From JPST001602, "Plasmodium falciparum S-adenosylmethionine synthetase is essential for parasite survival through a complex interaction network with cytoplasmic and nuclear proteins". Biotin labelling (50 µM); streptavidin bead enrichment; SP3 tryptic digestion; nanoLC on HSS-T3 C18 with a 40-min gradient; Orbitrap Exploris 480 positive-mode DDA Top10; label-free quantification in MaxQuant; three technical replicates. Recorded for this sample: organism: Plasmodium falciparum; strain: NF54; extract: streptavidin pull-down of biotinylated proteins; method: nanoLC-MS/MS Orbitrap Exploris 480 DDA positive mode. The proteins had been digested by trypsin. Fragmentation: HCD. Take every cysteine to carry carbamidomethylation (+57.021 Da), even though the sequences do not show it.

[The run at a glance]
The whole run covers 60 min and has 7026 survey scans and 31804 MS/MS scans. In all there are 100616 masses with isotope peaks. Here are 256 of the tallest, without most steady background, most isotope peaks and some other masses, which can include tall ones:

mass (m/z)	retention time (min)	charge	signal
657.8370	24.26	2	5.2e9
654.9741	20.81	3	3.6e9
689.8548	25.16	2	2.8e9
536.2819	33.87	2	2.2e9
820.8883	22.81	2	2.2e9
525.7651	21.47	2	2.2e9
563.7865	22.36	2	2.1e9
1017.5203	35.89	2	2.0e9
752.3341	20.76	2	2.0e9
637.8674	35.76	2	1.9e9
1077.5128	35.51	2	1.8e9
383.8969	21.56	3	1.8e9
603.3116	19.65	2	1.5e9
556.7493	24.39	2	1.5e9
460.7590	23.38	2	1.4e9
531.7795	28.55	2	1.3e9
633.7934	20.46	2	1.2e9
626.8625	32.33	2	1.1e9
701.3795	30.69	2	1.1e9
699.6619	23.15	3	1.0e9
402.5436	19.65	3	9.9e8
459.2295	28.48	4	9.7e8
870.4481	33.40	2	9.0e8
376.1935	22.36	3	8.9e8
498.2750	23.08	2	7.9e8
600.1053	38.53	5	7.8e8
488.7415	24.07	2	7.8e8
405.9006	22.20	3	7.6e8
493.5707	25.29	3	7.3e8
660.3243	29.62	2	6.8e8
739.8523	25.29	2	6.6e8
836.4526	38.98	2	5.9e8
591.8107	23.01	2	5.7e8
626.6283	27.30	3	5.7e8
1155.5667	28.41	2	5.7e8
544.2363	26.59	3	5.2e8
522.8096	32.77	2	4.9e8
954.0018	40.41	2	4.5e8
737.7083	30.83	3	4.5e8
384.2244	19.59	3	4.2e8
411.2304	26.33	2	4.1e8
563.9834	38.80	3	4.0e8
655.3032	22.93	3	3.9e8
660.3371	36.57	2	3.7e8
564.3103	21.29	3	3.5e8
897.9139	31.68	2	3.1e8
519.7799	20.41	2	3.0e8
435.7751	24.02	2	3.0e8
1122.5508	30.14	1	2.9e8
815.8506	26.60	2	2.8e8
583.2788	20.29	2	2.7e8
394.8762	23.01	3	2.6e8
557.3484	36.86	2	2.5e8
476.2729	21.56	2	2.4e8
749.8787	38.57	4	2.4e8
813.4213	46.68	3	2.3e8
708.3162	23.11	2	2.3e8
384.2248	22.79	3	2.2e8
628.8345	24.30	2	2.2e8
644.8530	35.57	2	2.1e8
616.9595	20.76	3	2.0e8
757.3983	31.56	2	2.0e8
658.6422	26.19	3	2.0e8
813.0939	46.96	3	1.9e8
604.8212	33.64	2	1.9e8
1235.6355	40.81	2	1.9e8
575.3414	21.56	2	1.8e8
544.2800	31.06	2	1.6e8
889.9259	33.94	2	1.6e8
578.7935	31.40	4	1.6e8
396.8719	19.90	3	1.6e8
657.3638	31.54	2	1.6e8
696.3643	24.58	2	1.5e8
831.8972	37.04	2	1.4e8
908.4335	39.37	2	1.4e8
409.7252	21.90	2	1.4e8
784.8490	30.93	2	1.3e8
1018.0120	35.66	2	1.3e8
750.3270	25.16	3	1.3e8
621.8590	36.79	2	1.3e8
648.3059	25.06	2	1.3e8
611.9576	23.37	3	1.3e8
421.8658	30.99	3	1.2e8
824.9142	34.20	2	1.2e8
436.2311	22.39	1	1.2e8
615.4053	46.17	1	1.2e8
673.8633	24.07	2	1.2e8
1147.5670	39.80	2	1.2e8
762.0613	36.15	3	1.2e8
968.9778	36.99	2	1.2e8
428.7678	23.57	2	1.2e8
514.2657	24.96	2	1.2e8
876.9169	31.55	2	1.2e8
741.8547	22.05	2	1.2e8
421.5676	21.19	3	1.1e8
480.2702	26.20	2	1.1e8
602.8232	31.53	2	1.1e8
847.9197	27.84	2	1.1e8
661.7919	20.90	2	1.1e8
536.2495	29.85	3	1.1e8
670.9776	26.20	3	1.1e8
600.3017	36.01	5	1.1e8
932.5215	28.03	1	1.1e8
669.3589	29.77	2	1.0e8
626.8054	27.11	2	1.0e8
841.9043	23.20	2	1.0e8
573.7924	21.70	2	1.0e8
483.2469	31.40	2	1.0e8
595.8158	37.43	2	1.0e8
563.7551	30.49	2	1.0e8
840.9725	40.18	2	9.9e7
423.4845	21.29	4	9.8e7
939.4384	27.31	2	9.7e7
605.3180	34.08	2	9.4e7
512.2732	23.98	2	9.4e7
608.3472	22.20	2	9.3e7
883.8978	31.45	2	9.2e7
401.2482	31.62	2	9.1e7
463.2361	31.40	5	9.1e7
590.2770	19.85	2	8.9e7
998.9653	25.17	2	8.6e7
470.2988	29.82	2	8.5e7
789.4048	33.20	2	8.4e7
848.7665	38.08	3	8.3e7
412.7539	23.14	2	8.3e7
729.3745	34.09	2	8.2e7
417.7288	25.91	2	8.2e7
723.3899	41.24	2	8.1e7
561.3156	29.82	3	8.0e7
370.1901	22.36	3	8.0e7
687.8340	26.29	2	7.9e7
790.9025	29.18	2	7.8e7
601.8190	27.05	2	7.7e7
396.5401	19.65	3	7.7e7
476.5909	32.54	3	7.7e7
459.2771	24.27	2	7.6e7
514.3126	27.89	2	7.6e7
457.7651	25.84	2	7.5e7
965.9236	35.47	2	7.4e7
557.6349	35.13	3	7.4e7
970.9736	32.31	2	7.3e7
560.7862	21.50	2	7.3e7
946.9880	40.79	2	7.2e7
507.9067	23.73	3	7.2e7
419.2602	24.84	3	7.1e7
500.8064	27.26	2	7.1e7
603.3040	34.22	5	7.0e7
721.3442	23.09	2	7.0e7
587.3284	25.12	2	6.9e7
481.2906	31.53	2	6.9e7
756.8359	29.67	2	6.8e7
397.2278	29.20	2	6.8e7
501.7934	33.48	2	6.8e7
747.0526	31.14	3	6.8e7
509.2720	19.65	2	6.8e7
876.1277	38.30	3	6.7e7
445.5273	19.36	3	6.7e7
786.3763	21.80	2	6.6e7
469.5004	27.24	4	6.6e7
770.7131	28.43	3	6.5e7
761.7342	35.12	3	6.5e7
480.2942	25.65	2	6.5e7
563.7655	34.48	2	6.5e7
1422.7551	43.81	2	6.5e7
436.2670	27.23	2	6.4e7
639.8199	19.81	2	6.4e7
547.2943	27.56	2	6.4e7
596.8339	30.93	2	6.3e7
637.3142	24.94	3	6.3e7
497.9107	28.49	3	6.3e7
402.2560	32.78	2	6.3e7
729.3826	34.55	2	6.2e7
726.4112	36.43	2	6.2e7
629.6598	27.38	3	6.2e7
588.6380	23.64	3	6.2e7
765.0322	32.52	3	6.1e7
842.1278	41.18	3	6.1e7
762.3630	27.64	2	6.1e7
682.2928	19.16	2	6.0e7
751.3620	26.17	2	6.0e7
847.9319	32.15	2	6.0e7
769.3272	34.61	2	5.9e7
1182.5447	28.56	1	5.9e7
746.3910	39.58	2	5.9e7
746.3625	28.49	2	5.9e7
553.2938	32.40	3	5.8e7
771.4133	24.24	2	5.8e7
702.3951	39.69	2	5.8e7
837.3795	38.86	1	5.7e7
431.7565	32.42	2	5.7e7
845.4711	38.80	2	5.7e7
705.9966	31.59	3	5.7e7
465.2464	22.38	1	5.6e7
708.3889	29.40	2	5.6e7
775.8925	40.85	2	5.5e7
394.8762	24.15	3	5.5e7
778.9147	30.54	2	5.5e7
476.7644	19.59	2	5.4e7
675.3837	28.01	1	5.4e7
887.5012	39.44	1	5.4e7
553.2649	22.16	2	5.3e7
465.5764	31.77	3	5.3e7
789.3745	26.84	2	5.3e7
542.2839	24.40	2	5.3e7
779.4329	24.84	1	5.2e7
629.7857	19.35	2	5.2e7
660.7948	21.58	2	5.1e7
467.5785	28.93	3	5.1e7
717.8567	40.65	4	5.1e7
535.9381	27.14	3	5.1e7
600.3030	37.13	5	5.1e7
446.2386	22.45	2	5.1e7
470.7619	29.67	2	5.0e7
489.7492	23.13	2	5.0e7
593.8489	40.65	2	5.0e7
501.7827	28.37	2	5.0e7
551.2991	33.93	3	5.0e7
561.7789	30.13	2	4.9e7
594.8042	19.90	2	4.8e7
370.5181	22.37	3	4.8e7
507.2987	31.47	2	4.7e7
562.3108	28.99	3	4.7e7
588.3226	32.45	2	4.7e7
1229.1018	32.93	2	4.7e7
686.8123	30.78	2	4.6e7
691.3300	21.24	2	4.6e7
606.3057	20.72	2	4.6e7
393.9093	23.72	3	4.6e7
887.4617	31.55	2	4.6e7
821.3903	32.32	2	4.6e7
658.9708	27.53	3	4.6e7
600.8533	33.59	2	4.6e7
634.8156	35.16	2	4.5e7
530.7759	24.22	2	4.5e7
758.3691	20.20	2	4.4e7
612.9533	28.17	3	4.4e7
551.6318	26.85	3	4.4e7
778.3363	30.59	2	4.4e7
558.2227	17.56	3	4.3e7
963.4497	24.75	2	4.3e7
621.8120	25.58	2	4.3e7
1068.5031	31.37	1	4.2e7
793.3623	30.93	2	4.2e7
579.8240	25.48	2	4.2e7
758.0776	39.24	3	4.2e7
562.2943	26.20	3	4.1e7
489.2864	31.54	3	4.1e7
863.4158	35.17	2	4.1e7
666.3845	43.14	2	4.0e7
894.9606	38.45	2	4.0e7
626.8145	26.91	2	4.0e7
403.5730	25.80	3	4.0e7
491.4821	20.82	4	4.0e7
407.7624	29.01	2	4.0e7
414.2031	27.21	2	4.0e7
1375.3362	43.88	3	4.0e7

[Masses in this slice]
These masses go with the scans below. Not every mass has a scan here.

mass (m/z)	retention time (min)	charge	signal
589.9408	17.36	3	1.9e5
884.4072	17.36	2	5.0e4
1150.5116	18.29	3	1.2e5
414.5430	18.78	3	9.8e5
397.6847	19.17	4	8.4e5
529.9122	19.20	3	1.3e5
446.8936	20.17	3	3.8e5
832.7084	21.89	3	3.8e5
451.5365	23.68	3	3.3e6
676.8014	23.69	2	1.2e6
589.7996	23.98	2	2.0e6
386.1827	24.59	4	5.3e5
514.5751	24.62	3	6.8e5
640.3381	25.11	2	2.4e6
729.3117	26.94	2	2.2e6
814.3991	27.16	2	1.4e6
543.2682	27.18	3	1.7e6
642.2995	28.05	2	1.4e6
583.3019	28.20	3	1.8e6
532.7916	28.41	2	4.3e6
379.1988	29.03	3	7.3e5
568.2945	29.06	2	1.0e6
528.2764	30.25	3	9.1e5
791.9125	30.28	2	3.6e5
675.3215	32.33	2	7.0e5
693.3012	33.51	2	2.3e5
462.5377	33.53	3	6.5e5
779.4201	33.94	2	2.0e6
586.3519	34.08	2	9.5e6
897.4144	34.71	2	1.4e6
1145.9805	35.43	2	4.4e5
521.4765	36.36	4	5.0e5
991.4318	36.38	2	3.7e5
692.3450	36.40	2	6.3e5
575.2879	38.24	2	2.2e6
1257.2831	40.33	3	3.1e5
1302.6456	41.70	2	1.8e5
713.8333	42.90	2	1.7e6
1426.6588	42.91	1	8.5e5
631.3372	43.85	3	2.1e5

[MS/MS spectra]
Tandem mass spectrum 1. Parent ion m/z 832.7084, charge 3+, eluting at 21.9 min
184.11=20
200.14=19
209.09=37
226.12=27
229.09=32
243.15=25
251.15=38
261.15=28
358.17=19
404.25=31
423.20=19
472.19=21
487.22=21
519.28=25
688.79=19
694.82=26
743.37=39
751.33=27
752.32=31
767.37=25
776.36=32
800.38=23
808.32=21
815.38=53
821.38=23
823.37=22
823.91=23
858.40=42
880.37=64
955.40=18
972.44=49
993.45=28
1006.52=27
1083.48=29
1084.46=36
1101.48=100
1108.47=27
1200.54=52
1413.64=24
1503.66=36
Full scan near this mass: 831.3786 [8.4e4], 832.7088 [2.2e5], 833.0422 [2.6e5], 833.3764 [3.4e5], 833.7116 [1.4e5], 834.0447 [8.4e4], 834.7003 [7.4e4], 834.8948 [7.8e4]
Labelled peaks: 226.12 -> b_2-NH3+, 243.15 -> b_2+, 358.17 -> b_3+, 404.25 -> y_4+, 487.22 -> b_4+, 519.28 -> y_5+, 694.82 -> y_13++, 743.37 -> y_7+, 751.33 -> b_6+, 752.32 -> y_14++, 858.40 -> y_8+, 880.37 -> b_7+, 955.40 -> y_9-NH3+, 972.44 -> y_9+, 993.45 -> b_8+, 1083.48 -> y_10-H2O+, 1084.46 -> y_10-NH3+, 1101.48 -> y_10+, 1108.47 -> b_9+, 1200.54 -> y_11+, 1503.66 -> y_14+
Match: NKDETYEIDSTVENDSHDGSLK - secure

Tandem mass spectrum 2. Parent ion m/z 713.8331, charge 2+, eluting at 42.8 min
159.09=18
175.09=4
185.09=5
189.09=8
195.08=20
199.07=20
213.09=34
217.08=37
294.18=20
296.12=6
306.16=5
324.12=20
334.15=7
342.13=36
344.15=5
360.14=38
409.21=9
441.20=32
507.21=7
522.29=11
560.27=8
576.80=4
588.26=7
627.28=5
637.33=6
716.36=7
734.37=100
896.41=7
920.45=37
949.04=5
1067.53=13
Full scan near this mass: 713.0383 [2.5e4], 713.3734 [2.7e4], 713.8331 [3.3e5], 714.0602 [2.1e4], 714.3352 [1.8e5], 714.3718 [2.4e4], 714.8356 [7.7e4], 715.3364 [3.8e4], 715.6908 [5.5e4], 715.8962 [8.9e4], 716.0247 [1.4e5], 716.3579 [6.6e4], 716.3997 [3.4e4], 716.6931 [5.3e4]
Labelled peaks: 159.09 -> Imm-W, 189.09 -> int(SE-CO), 199.07 -> int(SE-H2O), 213.09 -> b_2-H2O+, 217.08 -> int(SE), 294.18 -> y_2+, 334.15 -> int(FW), 342.13 -> b_3-H2O+, 344.15 -> int(DLD), 360.14 -> b_3+, 409.21 -> y_3+, 441.20 -> int(PDLD), 507.21 -> b_4+, 522.29 -> y_4+, 637.33 -> y_5+, 716.36 -> y_6-H2O+, 734.37 -> y_6+, 920.45 -> y_7+, 1067.53 -> y_8+
Match: (ac)-TSEFWPDLDFK - secure

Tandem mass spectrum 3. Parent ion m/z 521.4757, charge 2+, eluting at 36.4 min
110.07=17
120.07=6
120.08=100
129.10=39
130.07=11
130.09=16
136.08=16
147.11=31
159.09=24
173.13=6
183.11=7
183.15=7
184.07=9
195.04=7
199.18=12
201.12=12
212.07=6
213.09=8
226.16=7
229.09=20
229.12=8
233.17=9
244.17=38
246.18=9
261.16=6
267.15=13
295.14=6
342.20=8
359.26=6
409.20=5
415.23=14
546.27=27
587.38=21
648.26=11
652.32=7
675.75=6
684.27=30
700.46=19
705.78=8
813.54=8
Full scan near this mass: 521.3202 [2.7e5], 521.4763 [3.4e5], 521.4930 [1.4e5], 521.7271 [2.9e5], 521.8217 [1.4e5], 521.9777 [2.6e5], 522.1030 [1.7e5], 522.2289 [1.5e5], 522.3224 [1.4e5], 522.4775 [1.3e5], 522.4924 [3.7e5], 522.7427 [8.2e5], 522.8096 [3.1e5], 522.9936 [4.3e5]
Labelled peaks: -
Match: unassigned

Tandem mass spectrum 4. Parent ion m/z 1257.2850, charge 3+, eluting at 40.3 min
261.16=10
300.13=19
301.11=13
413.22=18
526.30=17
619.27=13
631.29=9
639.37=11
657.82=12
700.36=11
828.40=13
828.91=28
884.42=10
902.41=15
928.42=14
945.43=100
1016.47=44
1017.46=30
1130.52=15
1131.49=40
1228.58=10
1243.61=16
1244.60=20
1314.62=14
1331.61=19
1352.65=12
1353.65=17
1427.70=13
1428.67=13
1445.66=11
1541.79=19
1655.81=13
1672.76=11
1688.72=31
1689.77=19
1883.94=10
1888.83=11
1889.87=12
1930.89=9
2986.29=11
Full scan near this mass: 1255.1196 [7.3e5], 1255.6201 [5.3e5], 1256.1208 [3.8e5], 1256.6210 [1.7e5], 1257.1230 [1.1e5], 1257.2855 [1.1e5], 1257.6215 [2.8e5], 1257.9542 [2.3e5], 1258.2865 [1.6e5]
Labelled peaks: 261.16 -> y_2+, 300.13 -> b_3+, 413.22 -> b_4+, 526.30 -> b_5+, 619.27 -> y_5+, 639.37 -> b_6+, 657.82 -> b_12++, 828.40 -> b_15++, 928.42 -> y_8-NH3+, 945.43 -> y_8+, 1016.47 -> y_9+, 1131.49 -> y_10+, 1314.62 -> b_12+, 1331.61 -> y_12+, 1427.70 -> b_13+, 1445.66 -> y_13+, 1655.81 -> b_15+, 1688.72 -> y_15+, 1888.83 -> y_17+
Match: GNQIIIDKDDDSIIDLLTVNENSIDAPTQDNENK - probable

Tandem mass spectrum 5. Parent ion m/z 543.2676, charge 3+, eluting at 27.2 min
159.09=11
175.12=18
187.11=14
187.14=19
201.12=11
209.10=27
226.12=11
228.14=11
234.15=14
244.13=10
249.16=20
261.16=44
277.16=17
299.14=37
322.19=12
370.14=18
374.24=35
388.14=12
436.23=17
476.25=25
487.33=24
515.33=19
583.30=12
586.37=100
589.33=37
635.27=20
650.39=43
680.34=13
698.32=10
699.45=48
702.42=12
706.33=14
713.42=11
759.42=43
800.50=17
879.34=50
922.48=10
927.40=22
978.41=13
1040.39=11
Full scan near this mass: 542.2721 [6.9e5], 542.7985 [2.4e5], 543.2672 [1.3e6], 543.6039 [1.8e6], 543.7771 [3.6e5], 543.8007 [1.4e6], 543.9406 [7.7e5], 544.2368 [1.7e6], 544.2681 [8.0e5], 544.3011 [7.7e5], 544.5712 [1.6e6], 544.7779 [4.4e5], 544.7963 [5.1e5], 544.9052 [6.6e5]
Labelled peaks: 244.13 -> y_2-NH3+, 261.16 -> y_2+, 374.24 -> y_3+, 487.33 -> y_4+, 635.27 -> b_5+, 650.39 -> y_5+, 879.34 -> b_7+, 978.41 -> b_8+
Match: KEDFDEDVYIINK - secure
Probable second peptide in the scan: GDNTIAQLVR (2+), giving 175.12 -> y_1+, 388.14 -> b_4+, 515.33 -> y_4+, 586.37 -> y_5+, 699.45 -> y_6+, 800.50 -> y_7+

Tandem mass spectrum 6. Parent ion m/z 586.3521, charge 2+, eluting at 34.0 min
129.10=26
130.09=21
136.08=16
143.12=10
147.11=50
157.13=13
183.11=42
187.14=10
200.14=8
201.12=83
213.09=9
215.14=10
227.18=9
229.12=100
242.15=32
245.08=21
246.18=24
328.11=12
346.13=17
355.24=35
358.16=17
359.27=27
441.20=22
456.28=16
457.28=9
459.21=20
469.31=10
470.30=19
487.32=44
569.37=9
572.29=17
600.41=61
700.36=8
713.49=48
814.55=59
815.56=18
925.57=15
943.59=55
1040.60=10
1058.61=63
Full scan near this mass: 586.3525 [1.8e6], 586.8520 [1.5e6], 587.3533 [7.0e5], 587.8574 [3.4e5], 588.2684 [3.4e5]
Labelled peaks: 129.10 -> y_1-H2O+, 130.09 -> y_1-NH3+, 147.11 -> y_1+, 187.14 -> int(TL-CO), 201.12 -> a_2+, 215.14 -> int(TL), 227.18 -> int(LI), 229.12 -> b_2+, 242.15 -> int(IQ), 245.08 -> int(DE), 246.18 -> y_2+, 328.11 -> int(DET-H2O), 346.13 -> int(DET), 355.24 -> int(LIQ), 358.16 -> b_3+, 359.27 -> y_3+, 441.20 -> b_4-H2O+, 456.28 -> int(TLIQ), 459.21 -> b_4+, 469.31 -> y_4-H2O+, 470.30 -> y_4-NH3+, 487.32 -> y_4+, 572.29 -> b_5+, 600.41 -> y_5+, 713.49 -> y_6+, 814.55 -> y_7+, 925.57 -> y_8-H2O+, 943.59 -> y_8+, 1040.60 -> y_9-H2O+, 1058.61 -> y_9+
Match: LDETLIQIVK - secure

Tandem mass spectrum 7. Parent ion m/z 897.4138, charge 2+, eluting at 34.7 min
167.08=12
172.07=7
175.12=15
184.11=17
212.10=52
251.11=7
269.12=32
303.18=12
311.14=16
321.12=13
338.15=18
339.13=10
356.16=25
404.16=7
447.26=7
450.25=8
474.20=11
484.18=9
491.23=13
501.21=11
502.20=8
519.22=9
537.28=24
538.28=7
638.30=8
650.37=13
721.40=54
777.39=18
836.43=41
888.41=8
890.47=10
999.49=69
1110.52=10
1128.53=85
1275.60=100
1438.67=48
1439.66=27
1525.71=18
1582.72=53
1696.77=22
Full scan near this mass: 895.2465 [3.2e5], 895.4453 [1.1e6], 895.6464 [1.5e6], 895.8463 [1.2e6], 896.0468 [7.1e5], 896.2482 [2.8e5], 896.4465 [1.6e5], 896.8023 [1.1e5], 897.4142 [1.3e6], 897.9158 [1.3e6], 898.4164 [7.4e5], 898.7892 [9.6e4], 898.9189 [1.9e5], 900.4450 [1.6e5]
Labelled peaks: 172.07 -> int(NG), 175.12 -> y_1+, 184.11 -> a_2+, 212.10 -> b_2+, 251.11 -> b_3-H2O+, 269.12 -> b_3+, 303.18 -> y_3+, 338.15 -> b_4-H2O+, 339.13 -> b_4-NH3+, 356.16 -> b_4+, 450.25 -> y_4+, 491.23 -> a_5+, 501.21 -> b_5-H2O+, 502.20 -> b_5-NH3+, 519.22 -> b_5+, 537.28 -> y_5+, 650.37 -> y_6+, 721.40 -> y_7+, 836.43 -> y_8+, 888.41 -> parent-H2O++, 999.49 -> y_9+, 1110.52 -> y_10-H2O+, 1128.53 -> y_10+, 1275.60 -> y_11+, 1438.67 -> y_12+, 1525.71 -> y_13+, 1582.72 -> y_14+, 1696.77 -> y_15+
Match: PNGSYFEYDALSFGAR - secure

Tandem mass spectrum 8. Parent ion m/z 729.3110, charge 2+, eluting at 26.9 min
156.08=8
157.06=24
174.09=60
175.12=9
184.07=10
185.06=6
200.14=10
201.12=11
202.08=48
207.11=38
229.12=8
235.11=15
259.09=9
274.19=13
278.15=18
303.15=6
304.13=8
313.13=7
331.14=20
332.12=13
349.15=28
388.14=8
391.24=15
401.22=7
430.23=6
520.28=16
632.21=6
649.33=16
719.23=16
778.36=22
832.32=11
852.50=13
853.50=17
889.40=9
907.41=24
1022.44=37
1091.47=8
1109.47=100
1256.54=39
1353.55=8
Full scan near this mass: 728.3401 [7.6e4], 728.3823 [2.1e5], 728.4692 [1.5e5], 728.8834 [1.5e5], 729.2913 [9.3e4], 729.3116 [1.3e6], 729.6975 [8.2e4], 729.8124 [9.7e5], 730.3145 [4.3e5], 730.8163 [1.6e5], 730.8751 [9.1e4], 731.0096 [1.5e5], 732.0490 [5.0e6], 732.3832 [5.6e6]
Labelled peaks: 174.09 -> a_2+, 184.07 -> b_2-H2O+, 185.06 -> b_2-NH3+, 202.08 -> b_2+, 207.11 -> int(SF-CO), 235.11 -> int(SF), 259.09 -> int(EE), 278.15 -> y_2+, 331.14 -> b_3-H2O+, 349.15 -> b_3+, 388.14 -> int(EEE), 391.24 -> y_3+, 520.28 -> y_4+, 649.33 -> y_5+, 778.36 -> y_6+, 889.40 -> y_7-H2O+, 907.41 -> y_7+, 1022.44 -> y_8+, 1091.47 -> y_9-H2O+, 1109.47 -> y_9+, 1256.54 -> y_10+
Match: NSFSDEEEELMK - secure

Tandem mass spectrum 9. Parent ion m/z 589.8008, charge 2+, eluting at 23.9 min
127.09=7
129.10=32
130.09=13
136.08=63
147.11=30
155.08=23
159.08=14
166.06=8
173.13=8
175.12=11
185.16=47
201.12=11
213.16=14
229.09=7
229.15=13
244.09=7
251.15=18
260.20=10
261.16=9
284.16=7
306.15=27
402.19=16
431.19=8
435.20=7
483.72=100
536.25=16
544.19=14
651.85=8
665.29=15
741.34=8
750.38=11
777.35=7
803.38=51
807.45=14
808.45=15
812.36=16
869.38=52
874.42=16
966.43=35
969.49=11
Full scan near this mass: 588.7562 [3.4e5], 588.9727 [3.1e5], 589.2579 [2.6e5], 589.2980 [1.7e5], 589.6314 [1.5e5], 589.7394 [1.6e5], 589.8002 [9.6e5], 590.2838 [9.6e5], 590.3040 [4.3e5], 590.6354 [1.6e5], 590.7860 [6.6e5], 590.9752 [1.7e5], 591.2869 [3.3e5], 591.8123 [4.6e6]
Labelled peaks: 127.09 -> int(PG-CO), 129.10 -> y_1-H2O+, 130.09 -> y_1-NH3+, 147.11 -> y_1+, 155.08 -> int(PG), 185.16 -> a_2+, 213.16 -> b_2+, 431.19 -> int(PGFE), 435.20 -> y_3+, 483.72 -> y_8++, 536.25 -> y_4+, 665.29 -> y_5+, 812.36 -> y_6+, 869.38 -> y_7+, 966.43 -> y_8+
Match: LVPGFETCQK - secure

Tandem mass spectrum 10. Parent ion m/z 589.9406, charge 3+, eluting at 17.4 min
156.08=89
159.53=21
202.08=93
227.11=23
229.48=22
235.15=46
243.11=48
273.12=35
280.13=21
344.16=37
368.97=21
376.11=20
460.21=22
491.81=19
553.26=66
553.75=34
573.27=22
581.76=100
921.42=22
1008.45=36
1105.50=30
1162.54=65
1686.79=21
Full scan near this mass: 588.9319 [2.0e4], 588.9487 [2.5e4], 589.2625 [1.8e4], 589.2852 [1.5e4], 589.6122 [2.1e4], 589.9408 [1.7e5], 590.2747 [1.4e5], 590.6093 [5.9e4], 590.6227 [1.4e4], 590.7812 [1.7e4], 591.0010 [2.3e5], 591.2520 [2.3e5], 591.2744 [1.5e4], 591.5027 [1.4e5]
Labelled peaks: 156.08 -> y_1+, 202.08 -> b_2+, 243.11 -> y_2+, 273.12 -> b_3+, 344.16 -> b_4+, 553.26 -> y_10++, 581.76 -> y_11++, 921.42 -> y_8+, 1008.45 -> y_9+, 1105.50 -> y_10+, 1162.54 -> y_11+
Match: NSAAYVGPSNNEHAISH - secure

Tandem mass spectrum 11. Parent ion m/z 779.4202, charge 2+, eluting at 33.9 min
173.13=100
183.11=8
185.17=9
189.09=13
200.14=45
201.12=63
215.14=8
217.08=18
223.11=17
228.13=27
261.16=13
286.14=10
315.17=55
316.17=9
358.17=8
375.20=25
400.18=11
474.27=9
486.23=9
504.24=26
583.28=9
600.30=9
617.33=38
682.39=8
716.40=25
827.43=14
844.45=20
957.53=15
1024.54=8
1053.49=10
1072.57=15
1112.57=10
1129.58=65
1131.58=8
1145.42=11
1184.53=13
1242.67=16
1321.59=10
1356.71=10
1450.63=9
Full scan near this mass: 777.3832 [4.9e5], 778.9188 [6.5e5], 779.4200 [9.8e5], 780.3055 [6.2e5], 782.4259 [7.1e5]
Labelled peaks: 173.13 -> a_2+, 183.11 -> b_2-H2O+, 200.14 -> int(LN-CO), 201.12 -> b_2+, 228.13 -> int(LN), 261.16 -> y_2+, 286.14 -> int(LGD), 315.17 -> b_3+, 358.17 -> y_3-NH3+, 375.20 -> y_3+, 400.18 -> int(NLGD), 486.23 -> y_4-H2O+, 504.24 -> y_4+, 583.28 -> b_6-NH3+, 600.30 -> b_6+, 617.33 -> y_5+, 716.40 -> y_6+, 827.43 -> y_7-NH3+, 844.45 -> y_7+, 957.53 -> y_8+, 1072.57 -> y_9+, 1112.57 -> y_10-NH3+, 1129.58 -> y_10+, 1242.67 -> y_11+, 1356.71 -> y_12+
Match: SLNLGDIQVLENNK isolated at M+1 - probable

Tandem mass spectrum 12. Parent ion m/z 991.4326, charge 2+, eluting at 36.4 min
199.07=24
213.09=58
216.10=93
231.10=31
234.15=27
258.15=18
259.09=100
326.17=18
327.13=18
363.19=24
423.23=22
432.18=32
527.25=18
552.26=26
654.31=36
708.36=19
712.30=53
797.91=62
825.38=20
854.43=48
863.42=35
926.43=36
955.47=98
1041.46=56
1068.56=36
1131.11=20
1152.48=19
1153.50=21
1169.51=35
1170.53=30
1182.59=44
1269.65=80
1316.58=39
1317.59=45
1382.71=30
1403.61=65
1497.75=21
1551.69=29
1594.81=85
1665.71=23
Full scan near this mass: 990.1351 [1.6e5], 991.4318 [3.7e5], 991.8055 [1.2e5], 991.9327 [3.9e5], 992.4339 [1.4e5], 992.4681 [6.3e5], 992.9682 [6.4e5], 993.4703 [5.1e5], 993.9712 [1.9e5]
Labelled peaks: 199.07 -> b_2-NH3+, 216.10 -> b_2+, 258.15 -> y_2-H2O+, 423.23 -> y_3+, 432.18 -> b_4+, 552.26 -> y_4+, 712.30 -> y_5+, 825.38 -> y_6+, 926.43 -> y_7+, 1041.46 -> y_8+, 1152.48 -> y_9-NH3+, 1153.50 -> y_9-NH3+ M+1, 1169.51 -> y_9+, 1316.58 -> y_10+, 1317.59 -> y_10+ M+1, 1403.61 -> y_11+, 1665.71 -> y_13+
Match: TNTDFSFQDTLCEFEK - secure

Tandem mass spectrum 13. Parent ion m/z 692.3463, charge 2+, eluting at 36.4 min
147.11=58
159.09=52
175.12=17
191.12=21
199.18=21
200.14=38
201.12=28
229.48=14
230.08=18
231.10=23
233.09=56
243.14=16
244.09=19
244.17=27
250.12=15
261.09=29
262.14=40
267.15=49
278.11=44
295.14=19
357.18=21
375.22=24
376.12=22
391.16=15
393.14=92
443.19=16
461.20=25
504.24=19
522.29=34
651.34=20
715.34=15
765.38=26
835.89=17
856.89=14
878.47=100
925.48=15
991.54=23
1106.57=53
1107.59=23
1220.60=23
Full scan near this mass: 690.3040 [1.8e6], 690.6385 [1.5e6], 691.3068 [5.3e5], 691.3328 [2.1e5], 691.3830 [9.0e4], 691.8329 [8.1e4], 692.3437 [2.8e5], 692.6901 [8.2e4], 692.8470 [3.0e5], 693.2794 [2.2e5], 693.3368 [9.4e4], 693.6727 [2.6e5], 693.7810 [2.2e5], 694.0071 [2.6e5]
Labelled peaks: 147.11 -> y_1+, 230.08 -> int(ND), 244.09 -> int(NE), 250.12 -> a_2+, 261.09 -> b_2-NH3+, 262.14 -> y_2+, 278.11 -> b_2+, 357.18 -> int(LNE), 375.22 -> y_3+, 376.12 -> b_3-NH3+, 391.16 -> int(NEF), 393.14 -> b_3+, 504.24 -> int(LNEF), 522.29 -> y_4+, 651.34 -> y_5+, 715.34 -> b_6-H2O+, 765.38 -> y_6+, 878.47 -> y_7+, 991.54 -> y_8+, 1106.57 -> y_9+, 1220.60 -> y_10+
Match: YNDILNEFIDK - secure

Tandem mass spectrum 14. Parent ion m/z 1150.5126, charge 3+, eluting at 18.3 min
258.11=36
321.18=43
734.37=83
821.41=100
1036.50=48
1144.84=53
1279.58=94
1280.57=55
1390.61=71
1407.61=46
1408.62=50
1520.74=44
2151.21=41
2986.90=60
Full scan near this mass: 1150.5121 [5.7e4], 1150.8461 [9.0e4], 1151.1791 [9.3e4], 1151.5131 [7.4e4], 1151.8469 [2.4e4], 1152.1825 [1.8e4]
Labelled peaks: 258.11 -> b_2+, 321.18 -> y_3+, 734.37 -> y_7+, 821.41 -> y_8+, 1036.50 -> y_10+, 1144.84 -> parent-NH3+++, 1279.58 -> y_12+, 1390.61 -> y_13-NH3+, 1520.74 -> y_14+
Match: QEQEEEEQKQEEEQQIQDQSQSGLDQSSK - probable

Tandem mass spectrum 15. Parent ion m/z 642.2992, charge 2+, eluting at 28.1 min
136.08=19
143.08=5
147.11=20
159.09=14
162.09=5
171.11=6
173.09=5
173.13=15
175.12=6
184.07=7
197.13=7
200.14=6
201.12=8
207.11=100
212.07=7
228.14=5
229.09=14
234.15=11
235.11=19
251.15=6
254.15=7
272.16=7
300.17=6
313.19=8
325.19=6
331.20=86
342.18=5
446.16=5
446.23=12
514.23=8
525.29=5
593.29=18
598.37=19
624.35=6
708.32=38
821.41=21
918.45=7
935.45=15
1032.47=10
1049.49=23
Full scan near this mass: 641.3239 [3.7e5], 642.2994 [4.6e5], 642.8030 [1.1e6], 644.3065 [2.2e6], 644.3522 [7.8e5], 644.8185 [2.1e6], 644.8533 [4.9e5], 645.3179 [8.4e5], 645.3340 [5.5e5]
Labelled peaks: 147.11 -> y_1+, 200.14 -> int(NL-CO), 207.11 -> a_2+, 228.14 -> int(NL), 229.09 -> int(NN), 234.15 -> y_2+, 235.11 -> b_2+, 313.19 -> y_3-H2O+, 331.20 -> y_3+, 342.18 -> int(NNL), 593.29 -> y_5+, 708.32 -> y_6+, 821.41 -> y_7+, 935.45 -> y_8+, 1032.47 -> y_9-NH3+, 1049.49 -> y_9+
Match: SFNNLDFDPSK - secure

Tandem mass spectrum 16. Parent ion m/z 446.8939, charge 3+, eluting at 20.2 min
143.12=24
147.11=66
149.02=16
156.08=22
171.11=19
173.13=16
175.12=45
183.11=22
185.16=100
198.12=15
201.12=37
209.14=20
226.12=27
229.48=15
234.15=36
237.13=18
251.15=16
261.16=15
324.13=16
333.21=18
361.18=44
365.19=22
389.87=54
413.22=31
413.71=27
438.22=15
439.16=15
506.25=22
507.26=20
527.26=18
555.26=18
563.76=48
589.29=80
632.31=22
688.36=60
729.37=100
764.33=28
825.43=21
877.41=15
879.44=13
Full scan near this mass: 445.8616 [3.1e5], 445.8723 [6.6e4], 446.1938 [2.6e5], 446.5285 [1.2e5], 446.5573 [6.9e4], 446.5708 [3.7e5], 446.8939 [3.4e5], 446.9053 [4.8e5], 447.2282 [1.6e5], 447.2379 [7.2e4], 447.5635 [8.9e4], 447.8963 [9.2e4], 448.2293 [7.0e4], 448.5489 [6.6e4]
Labelled peaks: 175.12 -> y_1+, 185.16 -> a_2+, 324.13 -> int(GEH), 361.18 -> y_3+, 413.22 -> y_7++, 439.16 -> int(DGEH), 506.25 -> y_9++, 555.26 -> y_10-NH3++, 563.76 -> y_10++, 589.29 -> y_5+, 688.36 -> y_6+, 825.43 -> y_7+
Match: VIDGEHVIDGER - secure

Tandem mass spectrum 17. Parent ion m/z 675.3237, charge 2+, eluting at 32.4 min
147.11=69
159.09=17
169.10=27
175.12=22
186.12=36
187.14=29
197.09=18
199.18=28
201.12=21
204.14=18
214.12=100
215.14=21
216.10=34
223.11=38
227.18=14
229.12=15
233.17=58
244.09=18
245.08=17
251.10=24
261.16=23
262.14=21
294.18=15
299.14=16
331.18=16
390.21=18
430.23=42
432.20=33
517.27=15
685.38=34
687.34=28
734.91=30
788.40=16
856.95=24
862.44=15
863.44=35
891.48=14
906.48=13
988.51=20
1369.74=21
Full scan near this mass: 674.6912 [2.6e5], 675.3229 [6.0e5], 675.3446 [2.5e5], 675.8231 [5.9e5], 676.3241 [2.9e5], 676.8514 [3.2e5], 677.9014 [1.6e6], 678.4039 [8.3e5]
Labelled peaks: 147.11 -> y_1+, 216.10 -> b_2+, 294.18 -> y_2+, 891.48 -> y_7+
Match: TNENSYSFLFK - probable

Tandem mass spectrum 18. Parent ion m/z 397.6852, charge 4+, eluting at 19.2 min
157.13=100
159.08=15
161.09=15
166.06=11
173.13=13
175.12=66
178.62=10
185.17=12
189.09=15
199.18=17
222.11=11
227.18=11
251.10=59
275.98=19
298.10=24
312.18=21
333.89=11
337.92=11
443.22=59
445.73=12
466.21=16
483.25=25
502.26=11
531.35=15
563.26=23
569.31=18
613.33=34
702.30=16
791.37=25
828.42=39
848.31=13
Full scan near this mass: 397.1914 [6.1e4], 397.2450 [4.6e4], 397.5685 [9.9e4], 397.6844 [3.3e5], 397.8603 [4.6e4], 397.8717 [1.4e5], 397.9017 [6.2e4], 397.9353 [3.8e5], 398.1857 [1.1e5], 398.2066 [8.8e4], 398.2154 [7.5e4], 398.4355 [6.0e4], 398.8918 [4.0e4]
Labelled peaks: 157.13 -> a_2+, 175.12 -> y_1+, 222.11 -> y_3++, 298.10 -> int(CH), 312.18 -> y_2+, 443.22 -> y_3+, 483.25 -> y_8++, 563.26 -> y_9++, 613.33 -> y_5+, 702.30 -> y_11++, 828.42 -> y_7+
Match: ALDYCHSQGIMHR - secure

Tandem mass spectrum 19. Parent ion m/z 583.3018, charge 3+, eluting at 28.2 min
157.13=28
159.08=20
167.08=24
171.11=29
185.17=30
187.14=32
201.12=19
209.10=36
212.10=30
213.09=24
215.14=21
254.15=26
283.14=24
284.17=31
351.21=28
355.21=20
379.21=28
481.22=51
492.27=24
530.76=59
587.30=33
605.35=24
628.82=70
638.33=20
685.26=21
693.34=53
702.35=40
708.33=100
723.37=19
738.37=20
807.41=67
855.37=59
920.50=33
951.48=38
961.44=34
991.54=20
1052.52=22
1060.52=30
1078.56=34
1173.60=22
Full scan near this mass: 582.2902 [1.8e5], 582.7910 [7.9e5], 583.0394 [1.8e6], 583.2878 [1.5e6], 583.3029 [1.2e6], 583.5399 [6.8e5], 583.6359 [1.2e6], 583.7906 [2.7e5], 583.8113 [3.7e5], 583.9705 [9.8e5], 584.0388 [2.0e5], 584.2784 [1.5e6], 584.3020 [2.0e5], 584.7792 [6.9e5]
Labelled peaks: 185.17 -> a_2+, 481.22 -> b_8++, 530.76 -> b_9++, 587.30 -> b_10++, 628.82 -> b_11-H2O++, 693.34 -> b_12-H2O++, 702.35 -> b_12++, 961.44 -> b_8+, 1060.52 -> b_9+, 1173.60 -> b_10+
Match: VLETHEDHVITEVLN - uncertain

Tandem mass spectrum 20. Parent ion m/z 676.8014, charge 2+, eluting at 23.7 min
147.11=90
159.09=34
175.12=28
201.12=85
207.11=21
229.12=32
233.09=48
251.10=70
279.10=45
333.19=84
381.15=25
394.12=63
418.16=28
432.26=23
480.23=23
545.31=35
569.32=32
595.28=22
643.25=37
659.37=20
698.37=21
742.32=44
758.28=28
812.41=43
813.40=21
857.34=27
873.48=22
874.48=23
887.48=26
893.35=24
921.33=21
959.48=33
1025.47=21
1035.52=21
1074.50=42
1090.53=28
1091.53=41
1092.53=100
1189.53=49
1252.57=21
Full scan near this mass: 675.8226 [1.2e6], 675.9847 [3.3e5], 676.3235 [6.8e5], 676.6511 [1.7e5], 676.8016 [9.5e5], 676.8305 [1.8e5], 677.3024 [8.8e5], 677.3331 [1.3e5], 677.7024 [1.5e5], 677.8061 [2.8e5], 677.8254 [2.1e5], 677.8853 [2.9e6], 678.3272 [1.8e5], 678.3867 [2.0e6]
Labelled peaks: 147.11 -> y_1+, 159.09 -> Imm-W, 251.10 -> a_2+, 279.10 -> b_2+, 333.19 -> y_2+, 381.15 -> int(NEH), 394.12 -> b_3+, 432.26 -> y_3+, 480.23 -> y_7++, 569.32 -> y_4+, 595.28 -> y_9++, 698.37 -> y_5+, 812.41 -> y_6+, 893.35 -> a_7+, 921.33 -> b_7+, 959.48 -> y_7+, 1074.50 -> y_8+, 1189.53 -> y_9+
Match: YDDFNEHVWK - secure

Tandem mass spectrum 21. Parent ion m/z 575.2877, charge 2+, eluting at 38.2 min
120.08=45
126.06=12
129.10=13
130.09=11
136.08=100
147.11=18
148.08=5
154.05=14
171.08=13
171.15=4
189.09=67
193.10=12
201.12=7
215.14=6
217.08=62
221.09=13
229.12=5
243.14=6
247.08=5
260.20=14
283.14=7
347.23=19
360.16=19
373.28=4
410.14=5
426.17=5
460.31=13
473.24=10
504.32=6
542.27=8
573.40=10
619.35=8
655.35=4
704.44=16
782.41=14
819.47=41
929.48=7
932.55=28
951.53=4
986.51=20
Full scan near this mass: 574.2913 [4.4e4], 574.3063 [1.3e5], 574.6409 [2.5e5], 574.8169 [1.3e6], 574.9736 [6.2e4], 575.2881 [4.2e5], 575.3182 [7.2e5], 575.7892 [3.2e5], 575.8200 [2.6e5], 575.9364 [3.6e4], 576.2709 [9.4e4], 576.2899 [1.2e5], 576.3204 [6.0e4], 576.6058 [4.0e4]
Labelled peaks: 120.08 -> Imm-F, 129.10 -> y_1-H2O+, 130.09 -> y_1-NH3+, 136.08 -> Imm-Y, 147.11 -> y_1+, 193.10 -> a_2+, 221.09 -> b_2+, 260.20 -> y_2+, 360.16 -> int(DML), 373.28 -> y_3+, 410.14 -> int(YDM), 426.17 -> int(FYD), 473.24 -> int(DMLL), 504.32 -> y_4+, 619.35 -> y_5+, 782.41 -> y_6+, 929.48 -> y_7+, 986.51 -> y_8+
Match: YGFYDMLLK - secure

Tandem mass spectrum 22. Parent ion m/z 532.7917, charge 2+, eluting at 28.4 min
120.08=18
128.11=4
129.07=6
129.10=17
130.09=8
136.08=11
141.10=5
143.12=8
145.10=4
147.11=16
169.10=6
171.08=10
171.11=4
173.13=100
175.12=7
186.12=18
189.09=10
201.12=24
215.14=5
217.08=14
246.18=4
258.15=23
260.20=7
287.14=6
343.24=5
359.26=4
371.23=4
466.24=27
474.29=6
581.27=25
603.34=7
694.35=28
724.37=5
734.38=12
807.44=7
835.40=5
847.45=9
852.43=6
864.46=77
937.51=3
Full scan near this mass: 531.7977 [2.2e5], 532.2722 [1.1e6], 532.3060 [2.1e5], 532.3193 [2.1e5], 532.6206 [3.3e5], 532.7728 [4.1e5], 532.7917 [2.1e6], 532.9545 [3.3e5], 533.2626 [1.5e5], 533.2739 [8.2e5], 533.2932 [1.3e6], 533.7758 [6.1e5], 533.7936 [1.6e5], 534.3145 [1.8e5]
Labelled peaks: 129.07 -> int(AG), 136.08 -> Imm-Y, 143.12 -> int(IG-CO), 171.11 -> int(IG), 173.13 -> a_2+, 175.12 -> y_1+, 201.12 -> b_2+, 258.15 -> b_3+, 343.24 -> a_4+, 371.23 -> b_4+, 466.24 -> y_4+, 581.27 -> y_5+, 694.35 -> y_6+, 807.44 -> y_7+, 864.46 -> y_8+
Match: SIGLIDAGYR - secure

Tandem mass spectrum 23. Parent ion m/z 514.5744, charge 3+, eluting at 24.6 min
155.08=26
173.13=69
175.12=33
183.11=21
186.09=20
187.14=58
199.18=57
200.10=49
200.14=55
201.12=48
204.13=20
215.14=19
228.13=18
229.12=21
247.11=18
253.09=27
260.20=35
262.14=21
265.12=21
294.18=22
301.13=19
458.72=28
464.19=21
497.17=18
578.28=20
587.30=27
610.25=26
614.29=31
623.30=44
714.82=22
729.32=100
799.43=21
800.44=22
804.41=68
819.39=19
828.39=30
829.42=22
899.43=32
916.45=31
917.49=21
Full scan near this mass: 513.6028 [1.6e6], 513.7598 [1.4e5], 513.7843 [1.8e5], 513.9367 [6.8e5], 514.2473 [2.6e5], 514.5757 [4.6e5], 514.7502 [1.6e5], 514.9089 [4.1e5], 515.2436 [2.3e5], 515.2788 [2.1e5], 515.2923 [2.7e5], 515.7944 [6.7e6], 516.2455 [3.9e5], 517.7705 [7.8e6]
Labelled peaks: 201.12 -> a_2+, 229.12 -> b_2+, 265.12 -> y_4-NH3++, 294.18 -> y_2+, 610.25 -> b_5+, 714.82 -> y_11++, 819.39 -> y_6+
Match: LDEHDICIDHFK - probable

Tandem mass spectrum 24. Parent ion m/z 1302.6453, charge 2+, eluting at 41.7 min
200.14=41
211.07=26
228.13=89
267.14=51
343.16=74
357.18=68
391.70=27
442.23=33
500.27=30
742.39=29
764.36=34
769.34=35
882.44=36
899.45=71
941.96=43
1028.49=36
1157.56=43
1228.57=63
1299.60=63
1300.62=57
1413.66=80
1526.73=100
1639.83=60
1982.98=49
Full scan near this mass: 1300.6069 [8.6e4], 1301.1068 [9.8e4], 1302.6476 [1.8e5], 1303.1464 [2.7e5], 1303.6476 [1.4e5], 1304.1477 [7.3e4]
Labelled peaks: 200.14 -> int(NI-CO), 228.13 -> int(NI), 267.14 -> y_2+, 343.16 -> int(QDV), 357.18 -> int(NIE), 442.23 -> int(DVQV), 500.27 -> b_4+, 769.34 -> b_7-NH3+, 882.44 -> b_8-NH3+, 899.45 -> b_8+, 941.96 -> b_17++, 1028.49 -> b_9+, 1228.57 -> b_11+, 1299.60 -> b_12+, 1413.66 -> b_13+, 1526.73 -> b_14+, 1639.83 -> b_15+
Match: IKEEDGNIEEAANILQDVQVETF - probable

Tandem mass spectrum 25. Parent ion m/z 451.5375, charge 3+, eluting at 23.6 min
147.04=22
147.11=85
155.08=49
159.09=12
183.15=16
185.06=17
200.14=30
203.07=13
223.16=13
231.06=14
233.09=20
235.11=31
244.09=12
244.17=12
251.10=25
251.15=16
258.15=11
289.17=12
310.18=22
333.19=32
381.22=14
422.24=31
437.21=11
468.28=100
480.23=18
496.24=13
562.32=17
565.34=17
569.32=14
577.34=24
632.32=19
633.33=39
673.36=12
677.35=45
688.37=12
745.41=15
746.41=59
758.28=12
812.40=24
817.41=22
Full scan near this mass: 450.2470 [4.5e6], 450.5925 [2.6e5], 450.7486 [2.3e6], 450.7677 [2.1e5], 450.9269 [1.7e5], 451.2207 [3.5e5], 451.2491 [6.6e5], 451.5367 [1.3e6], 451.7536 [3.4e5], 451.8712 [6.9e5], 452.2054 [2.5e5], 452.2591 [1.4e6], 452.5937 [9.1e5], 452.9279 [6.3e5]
The same neutral mass as scan 20, at another charge and at about the same time. Shared peaks include that scan's y_1+, y_2+, y_4+ and y_6+.
Labelled peaks: 147.11 -> y_1+, 159.09 -> Imm-W, 251.10 -> a_2+, 333.19 -> y_2+, 569.32 -> y_4+, 812.40 -> y_6+
Match: YDDFNEHVWK - probable

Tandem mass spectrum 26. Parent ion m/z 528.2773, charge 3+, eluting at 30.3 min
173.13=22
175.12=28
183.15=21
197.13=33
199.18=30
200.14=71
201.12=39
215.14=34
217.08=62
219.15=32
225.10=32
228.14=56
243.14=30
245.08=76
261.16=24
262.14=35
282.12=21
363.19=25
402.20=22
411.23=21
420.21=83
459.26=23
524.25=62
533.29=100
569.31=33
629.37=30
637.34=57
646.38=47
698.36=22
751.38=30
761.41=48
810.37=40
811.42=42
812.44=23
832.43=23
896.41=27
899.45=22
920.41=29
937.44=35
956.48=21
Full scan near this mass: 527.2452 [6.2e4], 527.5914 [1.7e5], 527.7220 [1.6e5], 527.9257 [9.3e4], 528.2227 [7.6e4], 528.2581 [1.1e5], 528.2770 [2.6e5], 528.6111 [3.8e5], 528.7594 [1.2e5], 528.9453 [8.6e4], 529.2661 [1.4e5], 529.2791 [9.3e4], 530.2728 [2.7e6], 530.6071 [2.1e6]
Labelled peaks: 200.14 -> int(LN-CO), 215.14 -> int(LE-CO), 217.08 -> int(TD), 225.10 -> b_2+, 228.14 -> int(LN), 243.14 -> int(LE), 262.14 -> y_2+, 282.12 -> b_3+, 363.19 -> y_3+, 402.20 -> y_4-H2O+, 420.21 -> y_4+, 524.25 -> b_5+, 533.29 -> y_5+, 637.34 -> b_6+, 646.38 -> y_6+, 751.38 -> b_7+, 761.41 -> y_7+, 832.43 -> y_8+, 920.41 -> b_9-NH3+, 937.44 -> b_9+
Match: SHGLELNADILGTDK - secure

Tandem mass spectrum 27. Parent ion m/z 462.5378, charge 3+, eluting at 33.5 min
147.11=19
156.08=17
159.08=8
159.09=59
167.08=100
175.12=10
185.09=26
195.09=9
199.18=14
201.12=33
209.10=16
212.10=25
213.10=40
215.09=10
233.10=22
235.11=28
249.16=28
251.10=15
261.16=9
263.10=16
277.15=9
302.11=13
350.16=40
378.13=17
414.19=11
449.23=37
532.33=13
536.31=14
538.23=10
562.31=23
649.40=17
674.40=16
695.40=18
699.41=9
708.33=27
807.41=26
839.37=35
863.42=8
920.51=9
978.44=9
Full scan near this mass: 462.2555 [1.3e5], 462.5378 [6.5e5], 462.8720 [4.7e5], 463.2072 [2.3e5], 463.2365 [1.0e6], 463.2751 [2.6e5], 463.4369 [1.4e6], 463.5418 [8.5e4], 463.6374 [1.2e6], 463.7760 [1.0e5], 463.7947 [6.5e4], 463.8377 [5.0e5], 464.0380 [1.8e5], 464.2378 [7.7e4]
Labelled peaks: 156.08 -> y_1+, 159.09 -> Imm-W, 195.09 -> y_2-H2O+, 213.10 -> y_2+, 233.10 -> a_2+, 350.16 -> y_3+, 378.13 -> int(FDD), 449.23 -> y_4+, 562.31 -> y_5+, 863.42 -> y_7+, 978.44 -> y_8+
Match: EMFDDWLVHGH - secure

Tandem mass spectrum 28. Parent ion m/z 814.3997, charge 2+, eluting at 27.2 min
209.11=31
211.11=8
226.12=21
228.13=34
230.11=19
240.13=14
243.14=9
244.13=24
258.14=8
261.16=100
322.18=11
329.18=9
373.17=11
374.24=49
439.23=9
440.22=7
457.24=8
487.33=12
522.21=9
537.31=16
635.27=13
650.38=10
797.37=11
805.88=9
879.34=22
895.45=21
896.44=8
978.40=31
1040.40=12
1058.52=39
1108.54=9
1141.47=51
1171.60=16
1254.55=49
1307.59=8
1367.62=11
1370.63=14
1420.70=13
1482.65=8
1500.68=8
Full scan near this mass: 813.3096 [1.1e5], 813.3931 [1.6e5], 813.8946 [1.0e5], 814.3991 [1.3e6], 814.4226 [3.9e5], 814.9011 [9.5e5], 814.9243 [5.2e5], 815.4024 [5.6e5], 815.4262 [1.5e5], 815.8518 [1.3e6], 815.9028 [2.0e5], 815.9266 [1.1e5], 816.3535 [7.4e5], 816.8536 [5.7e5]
Same neutral mass as scan 5, at another charge and at about the same time. Recurring here: scan 5's b_5+, b_7+, b_8+, y_2+, y_3+, y_4+ and y_5+.
Labelled peaks: 228.13 -> int(IN), 240.13 -> b_2-H2O+, 243.14 -> y_2-H2O+, 244.13 -> y_2-NH3+, 258.14 -> b_2+, 261.16 -> y_2+, 373.17 -> b_3+, 374.24 -> y_3+, 487.33 -> y_4+, 635.27 -> b_5+, 650.38 -> y_5+, 805.88 -> parent-NH3++, 879.34 -> b_7+, 978.40 -> b_8+, 1108.54 -> y_9+, 1141.47 -> b_9+, 1254.55 -> b_10+, 1367.62 -> b_11+, 1370.63 -> y_11+, 1482.65 -> y_12-NH3+
Match: KEDFDEDVYIINK - secure

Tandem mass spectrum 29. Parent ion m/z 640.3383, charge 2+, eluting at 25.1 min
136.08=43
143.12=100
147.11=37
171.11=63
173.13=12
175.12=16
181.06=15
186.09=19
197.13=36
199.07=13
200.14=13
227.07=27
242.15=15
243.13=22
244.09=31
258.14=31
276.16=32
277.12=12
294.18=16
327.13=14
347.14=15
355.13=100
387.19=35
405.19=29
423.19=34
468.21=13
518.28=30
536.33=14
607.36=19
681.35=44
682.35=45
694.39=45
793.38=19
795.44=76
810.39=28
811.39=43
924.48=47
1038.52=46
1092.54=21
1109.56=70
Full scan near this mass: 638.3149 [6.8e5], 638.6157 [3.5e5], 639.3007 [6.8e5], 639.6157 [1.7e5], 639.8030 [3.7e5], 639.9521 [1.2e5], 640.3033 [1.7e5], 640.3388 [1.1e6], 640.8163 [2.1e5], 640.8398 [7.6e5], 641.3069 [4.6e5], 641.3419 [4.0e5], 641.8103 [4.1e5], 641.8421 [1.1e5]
Labelled peaks: 143.12 -> a_2+, 171.11 -> b_2+, 175.12 -> y_1+, 186.09 -> int(AN), 242.15 -> b_3+, 244.09 -> int(NE), 468.21 -> b_5-NH3+, 607.36 -> y_5+, 694.39 -> y_6+, 795.44 -> y_7+, 924.48 -> y_8+, 1038.52 -> y_9+, 1092.54 -> y_10-NH3+, 1109.56 -> y_10+
Match: AVANETSATFLR - secure

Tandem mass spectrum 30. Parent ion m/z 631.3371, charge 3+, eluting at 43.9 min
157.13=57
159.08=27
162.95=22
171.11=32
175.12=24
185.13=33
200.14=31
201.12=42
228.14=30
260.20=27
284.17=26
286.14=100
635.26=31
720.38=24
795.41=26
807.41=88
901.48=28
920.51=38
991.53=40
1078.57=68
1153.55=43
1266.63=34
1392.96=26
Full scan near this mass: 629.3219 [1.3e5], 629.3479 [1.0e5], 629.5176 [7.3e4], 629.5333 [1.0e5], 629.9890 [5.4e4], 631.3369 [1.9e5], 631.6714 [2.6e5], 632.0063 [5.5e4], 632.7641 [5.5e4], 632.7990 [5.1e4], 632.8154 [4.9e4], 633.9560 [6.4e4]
Labelled peaks: 171.11 -> b_2+, 260.20 -> y_2+, 286.14 -> b_3+, 795.41 -> y_13-NH3++, 901.48 -> y_7+, 991.53 -> b_9+, 1153.55 -> y_9+, 1266.63 -> y_10+
Match: LGDINLLN(deam)HFFFEALK - uncertain / LGDIN(deam)LLNHFFFEALK - outside chance
The peaks do not settle the modification site.

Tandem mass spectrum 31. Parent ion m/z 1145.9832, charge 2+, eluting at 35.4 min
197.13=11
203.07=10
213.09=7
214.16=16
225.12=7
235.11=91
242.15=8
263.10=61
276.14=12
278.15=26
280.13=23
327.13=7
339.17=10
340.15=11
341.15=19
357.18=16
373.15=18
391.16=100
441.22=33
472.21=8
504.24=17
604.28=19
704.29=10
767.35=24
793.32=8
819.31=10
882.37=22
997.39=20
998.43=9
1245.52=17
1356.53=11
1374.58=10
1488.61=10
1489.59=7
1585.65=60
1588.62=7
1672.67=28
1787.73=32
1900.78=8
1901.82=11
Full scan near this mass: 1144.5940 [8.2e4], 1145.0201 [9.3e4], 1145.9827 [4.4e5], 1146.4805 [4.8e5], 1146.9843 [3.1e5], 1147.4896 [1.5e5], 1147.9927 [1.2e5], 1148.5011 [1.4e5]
Labelled peaks: 203.07 -> int(DS), 213.09 -> int(PD), 214.16 -> int(QI-CO), 235.11 -> a_2+, 242.15 -> int(QI), 263.10 -> b_2+, 276.14 -> int(FQ), 278.15 -> y_2+, 327.13 -> int(YY), 341.15 -> int(PDQ), 357.18 -> int(QID), 373.15 -> b_3-H2O+, 391.16 -> b_3+, 441.22 -> y_3+, 504.24 -> b_4+, 604.28 -> y_4+, 704.29 -> int(PDQTFD), 767.35 -> y_5+, 793.32 -> y_12++, 882.37 -> y_6+, 997.39 -> y_7+, 1245.52 -> y_9+, 1356.53 -> y_10-NH3+, 1488.61 -> y_11+, 1585.65 -> y_12+, 1672.67 -> y_13+, 1787.73 -> y_14+, 1900.78 -> y_15+
Match: DFQIDSPDQTFDDYYYMK - secure

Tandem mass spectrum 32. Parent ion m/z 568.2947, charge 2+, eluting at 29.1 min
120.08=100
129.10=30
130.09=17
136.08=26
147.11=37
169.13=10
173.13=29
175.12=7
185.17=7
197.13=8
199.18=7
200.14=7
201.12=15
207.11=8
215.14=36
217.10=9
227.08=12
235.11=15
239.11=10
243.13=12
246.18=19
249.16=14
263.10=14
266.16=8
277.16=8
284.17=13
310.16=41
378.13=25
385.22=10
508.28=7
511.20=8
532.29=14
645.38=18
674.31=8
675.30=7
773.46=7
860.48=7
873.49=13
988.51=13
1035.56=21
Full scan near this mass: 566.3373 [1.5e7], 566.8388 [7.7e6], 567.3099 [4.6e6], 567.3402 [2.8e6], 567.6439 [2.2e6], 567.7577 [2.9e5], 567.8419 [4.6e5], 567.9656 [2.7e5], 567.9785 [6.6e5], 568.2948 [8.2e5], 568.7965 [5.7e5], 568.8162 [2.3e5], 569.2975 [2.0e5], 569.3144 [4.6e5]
Labelled peaks: 120.08 -> Imm-F, 129.10 -> y_1-H2O+, 130.09 -> y_1-NH3+, 147.11 -> y_1+, 235.11 -> a_2+, 239.11 -> int(TH), 263.10 -> b_2+, 266.16 -> y_2-H2O+, 284.17 -> y_2+, 378.13 -> b_3+, 385.22 -> y_3+, 532.29 -> y_4+, 645.38 -> y_5+, 873.49 -> y_7+, 988.51 -> y_8+
Match: FDDILFTHK - secure

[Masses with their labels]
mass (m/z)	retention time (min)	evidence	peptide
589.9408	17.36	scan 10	NSAAYVGPSNNEHAISH
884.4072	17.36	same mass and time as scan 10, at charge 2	NSAAYVGPSNNEHAISH
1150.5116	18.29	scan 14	QEQEEEEQKQEEEQQIQDQSQSGLDQSSK
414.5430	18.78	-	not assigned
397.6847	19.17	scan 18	ALDYCHSQGIMHR
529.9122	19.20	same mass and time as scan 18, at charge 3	ALDYCHSQGIMHR
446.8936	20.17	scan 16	VIDGEHVIDGER
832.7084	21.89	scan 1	NKDETYEIDSTVENDSHDGSLK
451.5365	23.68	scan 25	YDDFNEHVWK
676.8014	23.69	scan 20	YDDFNEHVWK
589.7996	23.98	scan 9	LVPGFETCQK
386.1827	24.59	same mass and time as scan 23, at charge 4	LDEHDICIDHFK
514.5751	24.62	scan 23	LDEHDICIDHFK
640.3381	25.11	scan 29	AVANETSATFLR
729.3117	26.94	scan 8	NSFSDEEEELMK
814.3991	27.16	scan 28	KEDFDEDVYIINK
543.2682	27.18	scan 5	KEDFDEDVYIINK
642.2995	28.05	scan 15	SFNNLDFDPSK
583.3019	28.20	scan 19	VLETHEDHVITEVLN (uncertain)
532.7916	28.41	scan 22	SIGLIDAGYR
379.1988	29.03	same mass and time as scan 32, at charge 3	FDDILFTHK
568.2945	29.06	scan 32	FDDILFTHK
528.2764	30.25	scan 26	SHGLELNADILGTDK
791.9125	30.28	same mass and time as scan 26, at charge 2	SHGLELNADILGTDK
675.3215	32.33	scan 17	TNENSYSFLFK
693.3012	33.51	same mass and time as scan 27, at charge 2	EMFDDWLVHGH
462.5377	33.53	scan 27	EMFDDWLVHGH
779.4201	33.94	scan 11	SLNLGDIQVLENNK isolated at M+1
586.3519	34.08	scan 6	LDETLIQIVK
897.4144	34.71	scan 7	PNGSYFEYDALSFGAR
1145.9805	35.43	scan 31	DFQIDSPDQTFDDYYYMK
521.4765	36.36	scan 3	not assigned
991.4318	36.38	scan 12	TNTDFSFQDTLCEFEK
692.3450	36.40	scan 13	YNDILNEFIDK
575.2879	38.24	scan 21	YGFYDMLLK
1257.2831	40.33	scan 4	GNQIIIDKDDDSIIDLLTVNENSIDAPTQDNENK
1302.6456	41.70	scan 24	IKEEDGNIEEAANILQDVQVETF
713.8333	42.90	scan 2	(ac)-TSEFWPDLDFK
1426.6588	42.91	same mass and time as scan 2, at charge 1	(ac)-TSEFWPDLDFK
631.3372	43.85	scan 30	LGDINLLN(deam)HFFFEALK (uncertain)